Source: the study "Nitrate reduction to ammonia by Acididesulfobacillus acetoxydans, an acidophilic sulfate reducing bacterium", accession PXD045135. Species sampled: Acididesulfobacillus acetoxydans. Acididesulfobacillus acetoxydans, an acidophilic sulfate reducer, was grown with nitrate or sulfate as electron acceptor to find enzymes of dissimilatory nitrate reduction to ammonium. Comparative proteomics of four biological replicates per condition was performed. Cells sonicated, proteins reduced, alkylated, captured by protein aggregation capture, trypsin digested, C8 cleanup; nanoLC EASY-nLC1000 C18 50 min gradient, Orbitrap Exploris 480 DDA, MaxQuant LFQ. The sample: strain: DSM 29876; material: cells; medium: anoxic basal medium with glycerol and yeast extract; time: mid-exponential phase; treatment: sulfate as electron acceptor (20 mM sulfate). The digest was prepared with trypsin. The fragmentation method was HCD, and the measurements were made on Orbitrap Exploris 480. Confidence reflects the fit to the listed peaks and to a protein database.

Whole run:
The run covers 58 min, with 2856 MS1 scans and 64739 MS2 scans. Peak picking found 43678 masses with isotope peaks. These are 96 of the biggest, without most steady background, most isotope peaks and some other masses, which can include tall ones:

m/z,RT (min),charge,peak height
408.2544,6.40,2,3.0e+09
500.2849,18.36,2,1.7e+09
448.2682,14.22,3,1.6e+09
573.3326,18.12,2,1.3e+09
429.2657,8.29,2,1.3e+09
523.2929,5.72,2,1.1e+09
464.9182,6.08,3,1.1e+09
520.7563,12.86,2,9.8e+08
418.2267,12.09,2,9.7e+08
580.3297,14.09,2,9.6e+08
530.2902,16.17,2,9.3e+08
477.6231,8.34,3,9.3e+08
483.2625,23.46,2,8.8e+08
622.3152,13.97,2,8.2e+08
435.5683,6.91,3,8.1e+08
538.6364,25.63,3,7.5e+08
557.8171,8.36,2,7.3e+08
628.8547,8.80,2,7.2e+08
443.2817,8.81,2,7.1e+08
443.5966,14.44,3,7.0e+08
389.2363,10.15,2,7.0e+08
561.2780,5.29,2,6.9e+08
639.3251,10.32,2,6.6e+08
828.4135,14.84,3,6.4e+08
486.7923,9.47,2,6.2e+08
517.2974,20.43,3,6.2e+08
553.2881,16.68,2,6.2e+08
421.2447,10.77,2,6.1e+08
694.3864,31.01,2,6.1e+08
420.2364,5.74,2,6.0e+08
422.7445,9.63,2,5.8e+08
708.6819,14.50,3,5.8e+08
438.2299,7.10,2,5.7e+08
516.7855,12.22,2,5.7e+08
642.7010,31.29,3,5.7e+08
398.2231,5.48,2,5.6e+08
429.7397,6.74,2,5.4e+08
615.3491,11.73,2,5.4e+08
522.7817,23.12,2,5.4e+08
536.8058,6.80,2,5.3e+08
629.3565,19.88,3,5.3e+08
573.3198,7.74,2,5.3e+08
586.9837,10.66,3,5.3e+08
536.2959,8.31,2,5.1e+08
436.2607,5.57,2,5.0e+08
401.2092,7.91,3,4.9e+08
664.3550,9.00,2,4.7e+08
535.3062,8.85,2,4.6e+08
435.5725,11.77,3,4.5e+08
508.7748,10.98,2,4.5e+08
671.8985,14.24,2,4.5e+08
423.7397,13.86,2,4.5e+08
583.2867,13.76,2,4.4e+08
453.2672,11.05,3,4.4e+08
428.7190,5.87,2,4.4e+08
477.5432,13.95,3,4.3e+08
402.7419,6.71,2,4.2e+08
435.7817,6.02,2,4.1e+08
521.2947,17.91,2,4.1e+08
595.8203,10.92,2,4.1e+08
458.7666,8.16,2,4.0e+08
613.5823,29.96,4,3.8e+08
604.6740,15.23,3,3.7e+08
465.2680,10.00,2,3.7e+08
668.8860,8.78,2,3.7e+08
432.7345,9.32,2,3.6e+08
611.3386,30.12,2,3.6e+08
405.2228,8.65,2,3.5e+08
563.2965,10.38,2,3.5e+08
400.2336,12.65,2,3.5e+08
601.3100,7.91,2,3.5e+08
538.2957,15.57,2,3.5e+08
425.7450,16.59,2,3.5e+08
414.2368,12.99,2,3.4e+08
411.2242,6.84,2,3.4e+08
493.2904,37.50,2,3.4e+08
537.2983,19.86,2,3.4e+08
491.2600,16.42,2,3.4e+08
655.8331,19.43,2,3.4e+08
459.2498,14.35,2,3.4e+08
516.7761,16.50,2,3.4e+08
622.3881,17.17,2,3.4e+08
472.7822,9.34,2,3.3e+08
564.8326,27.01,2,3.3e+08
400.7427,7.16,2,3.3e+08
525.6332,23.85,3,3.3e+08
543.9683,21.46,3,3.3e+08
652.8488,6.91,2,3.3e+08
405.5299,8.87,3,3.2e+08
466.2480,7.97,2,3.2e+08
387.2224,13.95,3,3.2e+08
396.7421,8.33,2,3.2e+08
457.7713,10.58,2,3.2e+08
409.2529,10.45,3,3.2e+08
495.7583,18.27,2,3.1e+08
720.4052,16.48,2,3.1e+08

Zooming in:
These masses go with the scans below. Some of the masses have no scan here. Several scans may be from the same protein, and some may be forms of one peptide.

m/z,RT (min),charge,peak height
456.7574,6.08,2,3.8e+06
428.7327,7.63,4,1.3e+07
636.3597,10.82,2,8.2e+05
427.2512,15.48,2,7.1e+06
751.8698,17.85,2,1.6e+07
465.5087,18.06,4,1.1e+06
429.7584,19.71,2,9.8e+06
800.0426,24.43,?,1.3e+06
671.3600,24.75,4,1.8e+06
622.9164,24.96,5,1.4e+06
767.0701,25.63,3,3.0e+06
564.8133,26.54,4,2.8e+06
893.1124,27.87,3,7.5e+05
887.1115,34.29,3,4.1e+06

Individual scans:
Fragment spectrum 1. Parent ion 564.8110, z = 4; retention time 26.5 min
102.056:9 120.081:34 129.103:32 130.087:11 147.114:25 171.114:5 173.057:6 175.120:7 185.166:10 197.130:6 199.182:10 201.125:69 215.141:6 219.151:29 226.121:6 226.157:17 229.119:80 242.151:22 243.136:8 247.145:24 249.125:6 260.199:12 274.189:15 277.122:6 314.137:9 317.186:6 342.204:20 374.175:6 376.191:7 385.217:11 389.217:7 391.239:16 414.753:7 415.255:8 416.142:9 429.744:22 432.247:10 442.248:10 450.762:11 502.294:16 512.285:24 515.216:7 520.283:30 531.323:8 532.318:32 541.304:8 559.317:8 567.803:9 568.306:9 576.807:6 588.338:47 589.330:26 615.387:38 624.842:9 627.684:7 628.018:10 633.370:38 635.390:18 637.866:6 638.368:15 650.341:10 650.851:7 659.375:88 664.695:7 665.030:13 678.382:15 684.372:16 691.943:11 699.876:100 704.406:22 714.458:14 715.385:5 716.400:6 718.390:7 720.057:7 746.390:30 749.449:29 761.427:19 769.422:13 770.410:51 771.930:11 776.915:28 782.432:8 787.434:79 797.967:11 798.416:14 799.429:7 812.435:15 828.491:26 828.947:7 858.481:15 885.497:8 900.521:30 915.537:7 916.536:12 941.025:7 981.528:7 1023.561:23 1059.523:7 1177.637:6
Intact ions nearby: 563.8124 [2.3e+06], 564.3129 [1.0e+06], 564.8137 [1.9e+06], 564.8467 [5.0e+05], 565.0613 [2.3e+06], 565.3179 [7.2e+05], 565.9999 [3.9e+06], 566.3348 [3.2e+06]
Call: VFEPKNPLRTTDPGALEMLK
Probability: 99%
Also possible: none
Source protein: Carbon monoxide dehydrogenase (DEACI_1305, A0A8S0WZ83)
Peak annotations:
mz,ion
102.056,imm(E)
120.081,imm(F)
129.103,y1-H2O+
130.087,y1-NH3+
147.114,y1+
219.151,a2+
226.121,PGA internal
242.151,GAL internal
247.145,b2+
260.199,y2+
314.137,TDP internal
317.186,y5++
374.175,FEP internal
376.191,b3+
391.239,y3+
429.744,y8++
520.283,y4+
627.684,y17+++
628.018,y17+++ isotope
633.370,y5+
684.372,PLRTTD internal
699.876,b12++
704.406,y6+
715.385,b6+
761.427,y7+
776.915,b14++
812.435,b7+
858.481,y8+
941.025,y17++
Likely also present: DGENVLLDVR/2 at m/z 565.30, with b2+ 173.057, y1+ 175.120, y2+ 274.189, y3+ 389.217, b4+ 416.142, b5+ 515.216, y5+ 615.387, y6+ 714.458

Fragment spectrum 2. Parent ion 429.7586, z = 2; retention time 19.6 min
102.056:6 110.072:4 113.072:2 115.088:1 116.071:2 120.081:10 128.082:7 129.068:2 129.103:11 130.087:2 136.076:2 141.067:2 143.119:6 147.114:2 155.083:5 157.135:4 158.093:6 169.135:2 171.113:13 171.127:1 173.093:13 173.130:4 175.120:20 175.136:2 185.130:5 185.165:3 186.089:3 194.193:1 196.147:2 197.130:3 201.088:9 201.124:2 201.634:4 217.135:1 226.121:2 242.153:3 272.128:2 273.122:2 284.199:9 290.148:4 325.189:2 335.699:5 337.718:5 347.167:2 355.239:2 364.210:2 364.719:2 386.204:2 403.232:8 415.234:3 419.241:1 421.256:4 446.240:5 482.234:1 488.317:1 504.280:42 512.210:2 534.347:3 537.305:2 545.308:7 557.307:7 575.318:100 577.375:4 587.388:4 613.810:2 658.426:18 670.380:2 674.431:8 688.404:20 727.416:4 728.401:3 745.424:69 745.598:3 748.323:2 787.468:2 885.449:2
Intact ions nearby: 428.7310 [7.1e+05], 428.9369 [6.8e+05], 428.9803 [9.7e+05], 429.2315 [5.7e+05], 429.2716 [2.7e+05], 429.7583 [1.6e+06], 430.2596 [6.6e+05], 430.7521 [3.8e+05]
Call: LGIATLDR
Probability: 98%
Also possible: none
Source protein: Carbon monoxide dehydrogenase (DEACI_1305, A0A8S0WZ83)
Peak annotations:
mz,ion
143.119,a2+
155.083,AT-H2O internal
157.135,IA-CO internal
158.093,y1-NH3+
171.113,b2+
173.093,AT internal
175.120,y1+
185.130,IA internal
242.153,GIA internal
273.122,y2-NH3+
284.199,b3+
290.148,y2+
335.699,y6-H2O++
355.239,b4+
364.210,y7-H2O++
386.204,y3-NH3+
403.232,y3+
504.280,y4+
557.307,y5-H2O+
575.318,y5+
688.404,y6+
727.416,y7-H2O+
728.401,y7-NH3+
745.424,y7+

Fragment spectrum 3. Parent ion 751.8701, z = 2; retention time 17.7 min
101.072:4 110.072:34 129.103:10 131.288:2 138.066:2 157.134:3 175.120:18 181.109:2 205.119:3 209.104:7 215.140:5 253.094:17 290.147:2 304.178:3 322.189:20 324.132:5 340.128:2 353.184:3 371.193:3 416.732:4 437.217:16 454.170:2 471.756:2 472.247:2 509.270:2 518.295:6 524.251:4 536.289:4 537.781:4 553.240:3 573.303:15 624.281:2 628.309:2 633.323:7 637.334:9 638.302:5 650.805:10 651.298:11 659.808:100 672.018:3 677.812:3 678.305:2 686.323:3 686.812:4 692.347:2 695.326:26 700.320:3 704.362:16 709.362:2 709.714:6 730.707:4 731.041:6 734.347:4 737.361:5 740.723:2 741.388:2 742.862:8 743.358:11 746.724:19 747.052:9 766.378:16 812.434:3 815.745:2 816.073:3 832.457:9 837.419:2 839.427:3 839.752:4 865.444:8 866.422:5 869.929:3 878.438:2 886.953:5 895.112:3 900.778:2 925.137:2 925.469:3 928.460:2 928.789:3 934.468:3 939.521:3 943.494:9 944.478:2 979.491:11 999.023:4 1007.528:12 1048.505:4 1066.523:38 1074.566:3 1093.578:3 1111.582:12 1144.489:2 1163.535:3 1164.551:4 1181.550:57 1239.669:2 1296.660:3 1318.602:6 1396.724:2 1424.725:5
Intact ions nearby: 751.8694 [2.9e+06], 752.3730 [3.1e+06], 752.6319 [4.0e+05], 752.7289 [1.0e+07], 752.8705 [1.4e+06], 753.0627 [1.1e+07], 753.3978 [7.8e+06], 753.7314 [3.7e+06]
Call: IAHDSNVETVFDR
Probability: 99%
Also possible: none
Source protein: Carbon monoxide dehydrogenase (DEACI_1305, A0A8S0WZ83)
Peak annotations:
mz,ion
110.072,imm(H)
157.134,a2+
175.120,y1+
181.109,AH-CO internal
209.104,AH internal
253.094,HD internal
290.147,y2+
304.178,b3-H2O+
322.189,b3+
324.132,AHD internal
340.128,HDS internal
437.217,b4+
454.170,HDSN internal
524.251,b5+
536.289,y4+
637.334,y5+
650.805,y11-H2O++
651.298,y11-NH3++
659.808,y11++
686.323,y12-H2O++
686.812,y12-NH3++
695.326,y12++
709.362,a7+
737.361,b7+
742.862,prec-H2O++
743.358,prec-NH3++
766.378,y6+
865.444,y7+
979.491,y8+
1048.505,b10-H2O+
1066.523,b10+
1163.535,y10-H2O+
1181.550,y10+
1318.602,y11+
Likely also present: ELQIVRAEGDAGGQKADETLR/3 at m/z 752.73, with b3+ 371.193, y4+ 518.295, y5+ 633.323, y6+ 704.362, y7+ 832.457, y10+ 1074.566, b10+ 1111.582, b13+ 1296.660, b14+ 1424.725

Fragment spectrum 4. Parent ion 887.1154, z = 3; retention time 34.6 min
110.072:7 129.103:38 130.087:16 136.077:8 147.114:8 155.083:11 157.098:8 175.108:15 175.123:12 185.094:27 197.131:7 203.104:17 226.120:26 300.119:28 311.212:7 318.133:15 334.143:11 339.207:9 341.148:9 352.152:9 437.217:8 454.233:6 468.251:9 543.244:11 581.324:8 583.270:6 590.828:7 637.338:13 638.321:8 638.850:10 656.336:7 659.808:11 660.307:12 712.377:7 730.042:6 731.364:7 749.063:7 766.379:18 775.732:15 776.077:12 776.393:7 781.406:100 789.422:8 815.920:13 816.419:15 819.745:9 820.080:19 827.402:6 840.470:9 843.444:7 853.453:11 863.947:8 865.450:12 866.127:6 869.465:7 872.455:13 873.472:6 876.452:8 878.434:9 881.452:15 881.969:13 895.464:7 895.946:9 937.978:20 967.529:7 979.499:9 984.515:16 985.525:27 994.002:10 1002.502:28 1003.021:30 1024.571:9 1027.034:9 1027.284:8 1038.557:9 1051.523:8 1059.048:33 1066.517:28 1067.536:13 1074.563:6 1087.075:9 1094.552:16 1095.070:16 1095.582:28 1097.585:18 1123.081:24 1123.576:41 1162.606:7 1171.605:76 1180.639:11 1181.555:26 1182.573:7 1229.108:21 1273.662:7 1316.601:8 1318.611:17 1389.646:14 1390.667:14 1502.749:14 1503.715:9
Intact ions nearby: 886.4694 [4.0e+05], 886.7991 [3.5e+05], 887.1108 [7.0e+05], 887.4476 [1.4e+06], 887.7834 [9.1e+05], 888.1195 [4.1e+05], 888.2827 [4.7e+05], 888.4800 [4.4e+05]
Against scan 3, this peptide measures about 1156.60 Da heavier. Shared peaks include scan 3's y1+, y5+, y6+, y7+, y8+, y10+, y11+ and y11++.
Call: TTDPGALEMLKIAHDSNVETVFDR
Probability: 99%
Also possible: none
Source protein: Carbon monoxide dehydrogenase (DEACI_1305, A0A8S0WZ83)
Peak annotations:
mz,ion
110.072,imm(H)
155.083,PG internal
175.108,a2+
175.123,y1+
185.094,b2-H2O+
203.104,b2+
226.120,PGA internal
300.119,b3-H2O+
318.133,b3+
339.207,PGAL internal
341.148,DPGA internal
437.217,y3+
468.251,PGALE internal
543.244,b6+
637.338,y5+
638.321,b7-H2O+
656.336,b7+
659.808,y11++
660.307,y11++ isotope
766.379,y6+
781.406,y21+++
815.920,y14++
816.419,y14++ isotope
819.745,y22+++
820.080,y22+++ isotope
863.947,y15-NH3++
865.450,y7+
872.455,y15++
881.452,prec-NH3+++
937.978,y16++
979.499,y8+
994.002,y17-NH3++
1002.502,y17++
1059.048,y18++
1066.517,y9+
1094.552,y19++
1123.081,y20++
1123.576,y20++ isotope
1162.606,y21-H2O++
1171.605,y21++
1181.555,y10+
1229.108,y22++
1318.611,y11+
1389.646,y12+
1502.749,y13+

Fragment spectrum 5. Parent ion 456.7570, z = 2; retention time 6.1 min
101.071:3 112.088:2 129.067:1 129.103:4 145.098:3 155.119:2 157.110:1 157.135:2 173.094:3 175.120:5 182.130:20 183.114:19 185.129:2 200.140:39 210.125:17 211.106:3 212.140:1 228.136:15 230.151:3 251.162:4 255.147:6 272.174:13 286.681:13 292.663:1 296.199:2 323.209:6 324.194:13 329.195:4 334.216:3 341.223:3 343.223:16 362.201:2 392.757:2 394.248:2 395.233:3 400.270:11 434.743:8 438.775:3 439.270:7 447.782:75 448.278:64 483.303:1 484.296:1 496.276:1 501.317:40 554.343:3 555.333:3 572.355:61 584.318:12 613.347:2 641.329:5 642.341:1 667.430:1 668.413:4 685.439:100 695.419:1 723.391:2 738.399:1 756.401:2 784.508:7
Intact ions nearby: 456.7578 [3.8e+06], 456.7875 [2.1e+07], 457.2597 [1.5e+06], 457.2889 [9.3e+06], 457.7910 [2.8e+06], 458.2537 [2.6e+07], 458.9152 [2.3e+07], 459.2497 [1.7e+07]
Call: TARPSGAPR
Probability: 35%
Also possible: other (confidence 65%)
Source protein: Carbon monoxide dehydrogenase (DEACI_1305, A0A8S0WZ83), if the peptide is right
Peak annotations:
mz,ion
112.088,imm(R-NH3)
145.098,a2+
157.110,y1-H2O+
173.094,b2+
175.120,y1+
255.147,y2-NH3+
272.174,y2+
292.663,y6++
329.195,b3+
362.201,y7-NH3++
584.318,y6+
723.391,y7-NH3+
738.399,b8+

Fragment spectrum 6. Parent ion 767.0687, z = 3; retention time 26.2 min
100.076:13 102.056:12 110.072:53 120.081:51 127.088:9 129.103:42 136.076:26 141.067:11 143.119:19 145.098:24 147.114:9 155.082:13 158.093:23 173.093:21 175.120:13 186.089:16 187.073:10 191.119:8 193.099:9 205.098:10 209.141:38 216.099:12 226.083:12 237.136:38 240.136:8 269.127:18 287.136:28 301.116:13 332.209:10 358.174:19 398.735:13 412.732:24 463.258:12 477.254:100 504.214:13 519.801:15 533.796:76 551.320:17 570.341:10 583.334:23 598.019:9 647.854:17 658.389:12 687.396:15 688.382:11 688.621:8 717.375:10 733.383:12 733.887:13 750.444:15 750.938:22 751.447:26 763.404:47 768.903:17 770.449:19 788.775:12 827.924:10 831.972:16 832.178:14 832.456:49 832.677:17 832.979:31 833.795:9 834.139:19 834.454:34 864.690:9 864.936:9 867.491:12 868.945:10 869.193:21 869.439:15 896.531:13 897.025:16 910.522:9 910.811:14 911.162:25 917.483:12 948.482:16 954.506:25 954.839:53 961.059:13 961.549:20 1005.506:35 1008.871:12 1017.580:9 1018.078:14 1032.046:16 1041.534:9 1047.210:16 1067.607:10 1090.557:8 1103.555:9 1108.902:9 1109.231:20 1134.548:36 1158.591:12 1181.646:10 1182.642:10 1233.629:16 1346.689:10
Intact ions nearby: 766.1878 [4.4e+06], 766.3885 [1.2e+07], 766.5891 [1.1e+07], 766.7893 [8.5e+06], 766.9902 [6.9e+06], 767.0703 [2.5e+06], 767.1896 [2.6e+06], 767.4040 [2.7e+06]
Call: HVLHTVHELVEGNAPDYQIK
Probability: 99%
Also possible: none
Source protein: Carbon monoxide dehydrogenase (DEACI_1305, A0A8S0WZ83)
Peak annotations:
mz,ion
102.056,imm(E)
110.072,imm(H)
129.103,y1-H2O+
136.076,imm(Y)
147.114,y1+
209.141,a2+
237.136,b2+
301.116,EGN internal
332.209,b3-H2O+
412.732,b7++
477.254,b8++
504.214,PDYQ internal
533.796,b9++
551.320,y4+
583.334,b10++
647.854,b11++
687.396,b6+
733.383,b13++
733.887,b13++ isotope
763.404,y6+
768.903,b14++
948.482,y8+
1005.506,y9+
1032.046,y18++
1134.548,y10+
1233.629,y11+
1346.689,y12+

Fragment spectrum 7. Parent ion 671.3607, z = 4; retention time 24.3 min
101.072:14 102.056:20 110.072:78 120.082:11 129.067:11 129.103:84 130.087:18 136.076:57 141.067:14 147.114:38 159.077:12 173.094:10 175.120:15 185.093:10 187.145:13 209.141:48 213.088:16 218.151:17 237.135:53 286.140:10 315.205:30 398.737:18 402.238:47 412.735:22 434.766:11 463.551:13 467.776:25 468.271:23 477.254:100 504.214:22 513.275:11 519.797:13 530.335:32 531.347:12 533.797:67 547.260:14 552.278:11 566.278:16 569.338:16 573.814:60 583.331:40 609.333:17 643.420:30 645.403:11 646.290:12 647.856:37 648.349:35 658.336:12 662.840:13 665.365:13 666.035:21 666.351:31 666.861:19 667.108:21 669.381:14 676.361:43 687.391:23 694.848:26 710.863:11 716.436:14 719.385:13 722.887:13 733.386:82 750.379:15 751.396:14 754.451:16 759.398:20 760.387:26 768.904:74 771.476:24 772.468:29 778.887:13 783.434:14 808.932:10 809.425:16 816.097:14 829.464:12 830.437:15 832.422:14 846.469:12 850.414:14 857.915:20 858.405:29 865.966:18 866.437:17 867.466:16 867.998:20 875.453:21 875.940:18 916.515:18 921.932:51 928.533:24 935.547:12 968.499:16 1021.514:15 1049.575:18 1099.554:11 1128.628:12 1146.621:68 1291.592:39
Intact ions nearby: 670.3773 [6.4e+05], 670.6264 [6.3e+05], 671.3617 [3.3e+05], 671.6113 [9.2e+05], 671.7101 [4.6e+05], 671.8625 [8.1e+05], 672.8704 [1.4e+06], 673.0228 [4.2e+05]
Compared with scan 6, the neutral mass is about 383.23 Da heavier. Shared peaks include that scan's b7++, b8++, b9++, b10++, b11++, b13++, b14++ and y1+. Moved by the same mass: that scan's y6+ to 1146.621 (y10+ here).
Call: HVLHTVHELVEGNAPDYQIKSPAK
Probability: 99%
Also possible: none
Source protein: Carbon monoxide dehydrogenase (DEACI_1305, A0A8S0WZ83)
Peak annotations:
mz,ion
101.072,imm(Q)
102.056,imm(E)
110.072,imm(H)
129.103,y1-H2O+
130.087,y1-NH3+
136.076,imm(Y)
147.114,y1+
185.093,SP internal
209.141,a2+
213.088,PD internal
218.151,y2+
237.135,b2+
286.140,VEG internal
315.205,y3+
402.238,y4+
412.735,b7++
467.776,y8++
477.254,b8++
504.214,PDYQ internal
530.335,y5+
533.797,b9++
573.814,y10++
583.331,b10++
609.333,y11++
643.420,y6+
647.856,b11++
666.351,y12++
666.861,prec-H2O++++
667.108,prec-NH3++++
669.381,b6-H2O+
676.361,b12++
687.391,b6+
733.386,b13++
750.379,y14-H2O++
754.451,y7-NH3+
759.398,y14++
760.387,b14-NH3++
768.904,b14++
771.476,y7+
808.932,y15++
816.097,y22+++
866.437,b16-NH3++
916.515,y8-H2O+
1049.575,y9+
1128.628,y10-H2O+
1146.621,y10+

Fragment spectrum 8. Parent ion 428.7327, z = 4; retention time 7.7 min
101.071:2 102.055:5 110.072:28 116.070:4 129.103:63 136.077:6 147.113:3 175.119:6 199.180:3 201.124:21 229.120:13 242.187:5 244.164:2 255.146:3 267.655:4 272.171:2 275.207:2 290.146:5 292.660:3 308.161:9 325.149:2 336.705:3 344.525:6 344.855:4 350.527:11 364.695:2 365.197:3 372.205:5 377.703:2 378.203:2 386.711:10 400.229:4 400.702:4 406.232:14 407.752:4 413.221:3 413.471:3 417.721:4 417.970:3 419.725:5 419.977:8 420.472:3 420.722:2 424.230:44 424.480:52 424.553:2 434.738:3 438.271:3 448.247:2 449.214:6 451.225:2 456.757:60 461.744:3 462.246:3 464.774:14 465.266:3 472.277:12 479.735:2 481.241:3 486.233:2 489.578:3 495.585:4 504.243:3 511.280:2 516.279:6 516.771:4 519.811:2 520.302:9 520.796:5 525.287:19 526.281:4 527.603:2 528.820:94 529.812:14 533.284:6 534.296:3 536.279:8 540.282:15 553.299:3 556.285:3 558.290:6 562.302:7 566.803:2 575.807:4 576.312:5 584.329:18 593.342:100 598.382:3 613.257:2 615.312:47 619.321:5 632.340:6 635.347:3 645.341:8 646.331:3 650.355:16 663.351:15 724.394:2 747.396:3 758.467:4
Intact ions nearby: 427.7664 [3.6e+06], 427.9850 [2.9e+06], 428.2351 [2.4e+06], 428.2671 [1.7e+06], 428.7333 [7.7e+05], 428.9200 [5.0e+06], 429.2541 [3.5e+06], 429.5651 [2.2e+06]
Call: YRELTHTARPSGAPR
Probability: 99%
Also possible: none
Source protein: Carbon monoxide dehydrogenase (DEACI_1305, A0A8S0WZ83)
Peak annotations:
mz,ion
102.055,imm(E)
110.072,imm(H)
136.077,imm(Y)
175.119,y1+
255.146,y2-NH3+
272.171,y2+
292.660,y6++
350.527,y10+++
400.229,y4+
400.702,b6++
406.232,y8++
424.230,prec-H2O++++
424.480,prec-NH3++++
448.247,y9-NH3++
449.214,b3+
451.225,b7++
456.757,y9++
481.241,ELTH internal
516.279,y10-H2O++
516.771,y10-NH3++
525.287,y10++
556.285,b9-NH3++
562.302,b4+
566.803,y11-H2O++
575.807,y11++
576.312,y11++ isotope
632.340,y12++
635.347,a5+
645.341,b5-H2O+
646.331,b5-NH3+
663.351,b5+

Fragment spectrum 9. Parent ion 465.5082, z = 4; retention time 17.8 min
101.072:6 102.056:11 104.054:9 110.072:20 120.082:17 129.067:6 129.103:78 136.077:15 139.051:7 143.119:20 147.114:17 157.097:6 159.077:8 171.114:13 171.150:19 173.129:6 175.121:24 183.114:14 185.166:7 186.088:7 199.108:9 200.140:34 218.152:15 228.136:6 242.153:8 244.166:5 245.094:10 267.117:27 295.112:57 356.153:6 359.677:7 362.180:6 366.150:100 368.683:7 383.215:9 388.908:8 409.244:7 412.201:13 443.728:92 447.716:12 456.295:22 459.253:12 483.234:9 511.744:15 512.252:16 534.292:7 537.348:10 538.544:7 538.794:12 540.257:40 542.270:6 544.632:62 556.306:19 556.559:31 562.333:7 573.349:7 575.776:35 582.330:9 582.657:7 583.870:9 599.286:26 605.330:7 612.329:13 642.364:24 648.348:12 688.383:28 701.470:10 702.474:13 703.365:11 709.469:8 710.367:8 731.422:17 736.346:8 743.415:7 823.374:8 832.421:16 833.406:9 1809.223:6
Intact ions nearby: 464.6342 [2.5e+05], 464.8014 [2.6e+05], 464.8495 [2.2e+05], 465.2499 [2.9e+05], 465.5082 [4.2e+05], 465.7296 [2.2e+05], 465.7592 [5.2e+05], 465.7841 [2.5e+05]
Call: NLVRLIAGGAASHSEHAR
Probability: 99%
Also possible: none
Source protein: Carbon monoxide dehydrogenase (DEACI_1305, A0A8S0WZ83)
Peak annotations:
mz,ion
102.056,imm(E)
110.072,imm(H)
175.121,y1+
186.088,AGG internal
200.140,a2+
228.136,b2+
242.153,b4++
359.677,y6-H2O++
368.683,y6++
383.215,y3+
412.201,y7++
447.716,y8++
483.234,y9++
511.744,y10++
512.252,y4+
540.257,y11++
544.632,y16+++
562.333,b12++
575.776,y12++
582.330,y17+++
599.286,y5+
709.469,b6+
736.346,y6+
823.374,y7+

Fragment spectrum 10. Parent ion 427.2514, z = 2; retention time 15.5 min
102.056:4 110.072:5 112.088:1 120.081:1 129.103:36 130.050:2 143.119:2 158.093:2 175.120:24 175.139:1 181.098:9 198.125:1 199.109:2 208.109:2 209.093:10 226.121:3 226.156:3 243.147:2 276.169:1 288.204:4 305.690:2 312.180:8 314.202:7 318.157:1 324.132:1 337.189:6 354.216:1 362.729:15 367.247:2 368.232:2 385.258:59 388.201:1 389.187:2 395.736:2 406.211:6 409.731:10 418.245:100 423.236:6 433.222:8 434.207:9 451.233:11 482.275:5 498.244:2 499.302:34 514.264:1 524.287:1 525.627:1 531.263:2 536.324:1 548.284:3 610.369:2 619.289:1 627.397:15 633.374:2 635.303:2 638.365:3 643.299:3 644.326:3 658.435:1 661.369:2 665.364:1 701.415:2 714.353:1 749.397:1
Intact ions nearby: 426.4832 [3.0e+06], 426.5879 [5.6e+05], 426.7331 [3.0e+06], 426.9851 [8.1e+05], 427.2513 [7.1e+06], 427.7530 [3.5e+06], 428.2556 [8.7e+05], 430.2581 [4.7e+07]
Call: EPKNPLR
Probability: 99%
Also possible: none
Source protein: Carbon monoxide dehydrogenase (DEACI_1305, A0A8S0WZ83)
Peak annotations:
mz,ion
102.056,a1+
112.088,imm(R-NH3)
158.093,y1-NH3+
175.120,y1+
199.109,a2+
209.093,b2-H2O+
226.121,b4-H2O++
226.156,PK internal
243.147,KN internal
288.204,y2+
305.690,y5-NH3++
314.202,y5++
337.189,b3-H2O+
354.216,y6-NH3++
362.729,y6++
367.247,y3-H2O+
368.232,y3-NH3+
385.258,y3+
418.245,prec-H2O++
451.233,b4-H2O+
482.275,y4-NH3+
499.302,y4+
548.284,b5-H2O+
610.369,y5-NH3+
627.397,y5+
661.369,b6-H2O+

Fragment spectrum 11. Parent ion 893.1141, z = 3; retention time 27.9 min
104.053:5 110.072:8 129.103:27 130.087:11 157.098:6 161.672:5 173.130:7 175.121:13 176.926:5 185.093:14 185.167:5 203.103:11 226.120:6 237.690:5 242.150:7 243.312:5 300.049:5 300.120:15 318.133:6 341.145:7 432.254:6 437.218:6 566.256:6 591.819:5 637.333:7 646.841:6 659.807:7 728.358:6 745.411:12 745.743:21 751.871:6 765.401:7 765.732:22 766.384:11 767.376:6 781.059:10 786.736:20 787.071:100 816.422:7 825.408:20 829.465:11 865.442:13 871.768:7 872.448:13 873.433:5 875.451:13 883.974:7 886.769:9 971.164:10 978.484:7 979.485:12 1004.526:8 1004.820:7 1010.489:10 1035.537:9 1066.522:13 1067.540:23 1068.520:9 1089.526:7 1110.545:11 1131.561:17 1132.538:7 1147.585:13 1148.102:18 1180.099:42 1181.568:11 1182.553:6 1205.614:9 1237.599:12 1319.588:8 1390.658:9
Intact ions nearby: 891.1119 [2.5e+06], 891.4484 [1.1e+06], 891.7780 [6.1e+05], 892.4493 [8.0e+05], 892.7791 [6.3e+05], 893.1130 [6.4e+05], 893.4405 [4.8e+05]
Call: TTDPGALEM[Oxidation]LKIAHDSNVETVFDR selected as M+2
Probability: 85%
Also possible: TTDP[Oxidation]GALEMLKIAHDSNVETVFDR selected as M+2 (confidence 10%)
Source protein: Carbon monoxide dehydrogenase (DEACI_1305, A0A8S0WZ83)
Peak annotations (top candidate):
mz,ion
104.053,imm(M)
110.072,imm(H)
175.121,y1+
185.093,b2-H2O+
203.103,b2+
226.120,PGA internal
242.150,GAL internal
300.120,b3-H2O+
318.133,b3+
341.145,DPGA internal
437.218,y3+
637.333,y5+
659.807,y11++
751.871,y13++
766.384,y6+
786.736,y21+++
787.071,y21+++ isotope
865.442,y7+
872.448,y15++
886.769,prec-NH3+++
979.485,y8+
1010.489,y17++
1066.522,y9+

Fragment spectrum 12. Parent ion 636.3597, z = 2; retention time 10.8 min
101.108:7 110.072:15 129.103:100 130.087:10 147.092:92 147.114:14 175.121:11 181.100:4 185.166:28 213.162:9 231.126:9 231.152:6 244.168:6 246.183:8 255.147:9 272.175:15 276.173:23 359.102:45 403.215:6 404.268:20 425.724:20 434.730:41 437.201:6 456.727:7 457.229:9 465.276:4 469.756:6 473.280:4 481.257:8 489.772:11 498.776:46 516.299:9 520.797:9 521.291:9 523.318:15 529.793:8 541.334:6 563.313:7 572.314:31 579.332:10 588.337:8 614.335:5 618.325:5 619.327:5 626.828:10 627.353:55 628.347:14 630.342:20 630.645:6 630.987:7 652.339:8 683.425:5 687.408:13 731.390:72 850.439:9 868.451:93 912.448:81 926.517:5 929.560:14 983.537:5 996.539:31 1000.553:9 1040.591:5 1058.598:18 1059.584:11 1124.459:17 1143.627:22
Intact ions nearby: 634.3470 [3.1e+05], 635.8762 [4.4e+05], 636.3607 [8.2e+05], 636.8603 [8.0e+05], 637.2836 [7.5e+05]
Call: KFKHTNIMPR
Probability: 99%
Also possible: none
Source protein: Carbon monoxide dehydrogenase (DEACI_1305, A0A8S0WZ83)
Peak annotations:
mz,ion
101.108,a1+
110.072,imm(H)
175.121,y1+
255.147,y2-NH3+
272.175,y2+
276.173,b2+
403.215,y3+
404.268,b3+
425.724,y7-H2O++
434.730,y7++
481.257,KHTN internal
489.772,y8-H2O++
498.776,y8++
516.299,y4+
523.318,b4-H2O+
541.334,b4+
563.313,y9-H2O++
572.314,y9++
627.353,prec-H2O++
630.342,y5+
731.390,y6+
850.439,y7-H2O+
868.451,y7+
983.537,b8-NH3+
996.539,y8+
1000.553,b8+
1143.627,y9+

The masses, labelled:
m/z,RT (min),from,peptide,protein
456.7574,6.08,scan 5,TARPSGAPR (only a guess),"Carbon monoxide dehydrogenase (A0A8S0WZ83), if the peptide is right"
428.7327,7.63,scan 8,YRELTHTARPSGAPR,Carbon monoxide dehydrogenase (A0A8S0WZ83)
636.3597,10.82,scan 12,KFKHTNIMPR,Carbon monoxide dehydrogenase (A0A8S0WZ83)
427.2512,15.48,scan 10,EPKNPLR,Carbon monoxide dehydrogenase (A0A8S0WZ83)
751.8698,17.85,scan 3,IAHDSNVETVFDR,Carbon monoxide dehydrogenase (A0A8S0WZ83)
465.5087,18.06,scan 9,NLVRLIAGGAASHSEHAR,Carbon monoxide dehydrogenase (A0A8S0WZ83)
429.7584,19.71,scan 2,LGIATLDR,Carbon monoxide dehydrogenase (A0A8S0WZ83)
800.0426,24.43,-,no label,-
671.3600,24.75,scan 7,HVLHTVHELVEGNAPDYQIKSPAK,Carbon monoxide dehydrogenase (A0A8S0WZ83)
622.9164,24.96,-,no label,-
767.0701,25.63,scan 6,HVLHTVHELVEGNAPDYQIK,Carbon monoxide dehydrogenase (A0A8S0WZ83)
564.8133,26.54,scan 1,VFEPKNPLRTTDPGALEMLK,Carbon monoxide dehydrogenase (A0A8S0WZ83)
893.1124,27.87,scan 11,TTDPGALEM[Oxidation]LKIAHDSNVETVFDR selected as M+2 (site uncertain),Carbon monoxide dehydrogenase (A0A8S0WZ83)
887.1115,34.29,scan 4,TTDPGALEMLKIAHDSNVETVFDR,Carbon monoxide dehydrogenase (A0A8S0WZ83)

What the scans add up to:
- Scans 1, 2, 3, 4, 6, 7, 8, 9, 10, 11 and 12: 10 peptides of Carbon monoxide dehydrogenase (DEACI_1305, A0A8S0WZ83). These scans cover residues 4-51, 101-142, 150-157 and 196-205 of its 672 residues. Scan 5 may belong here too.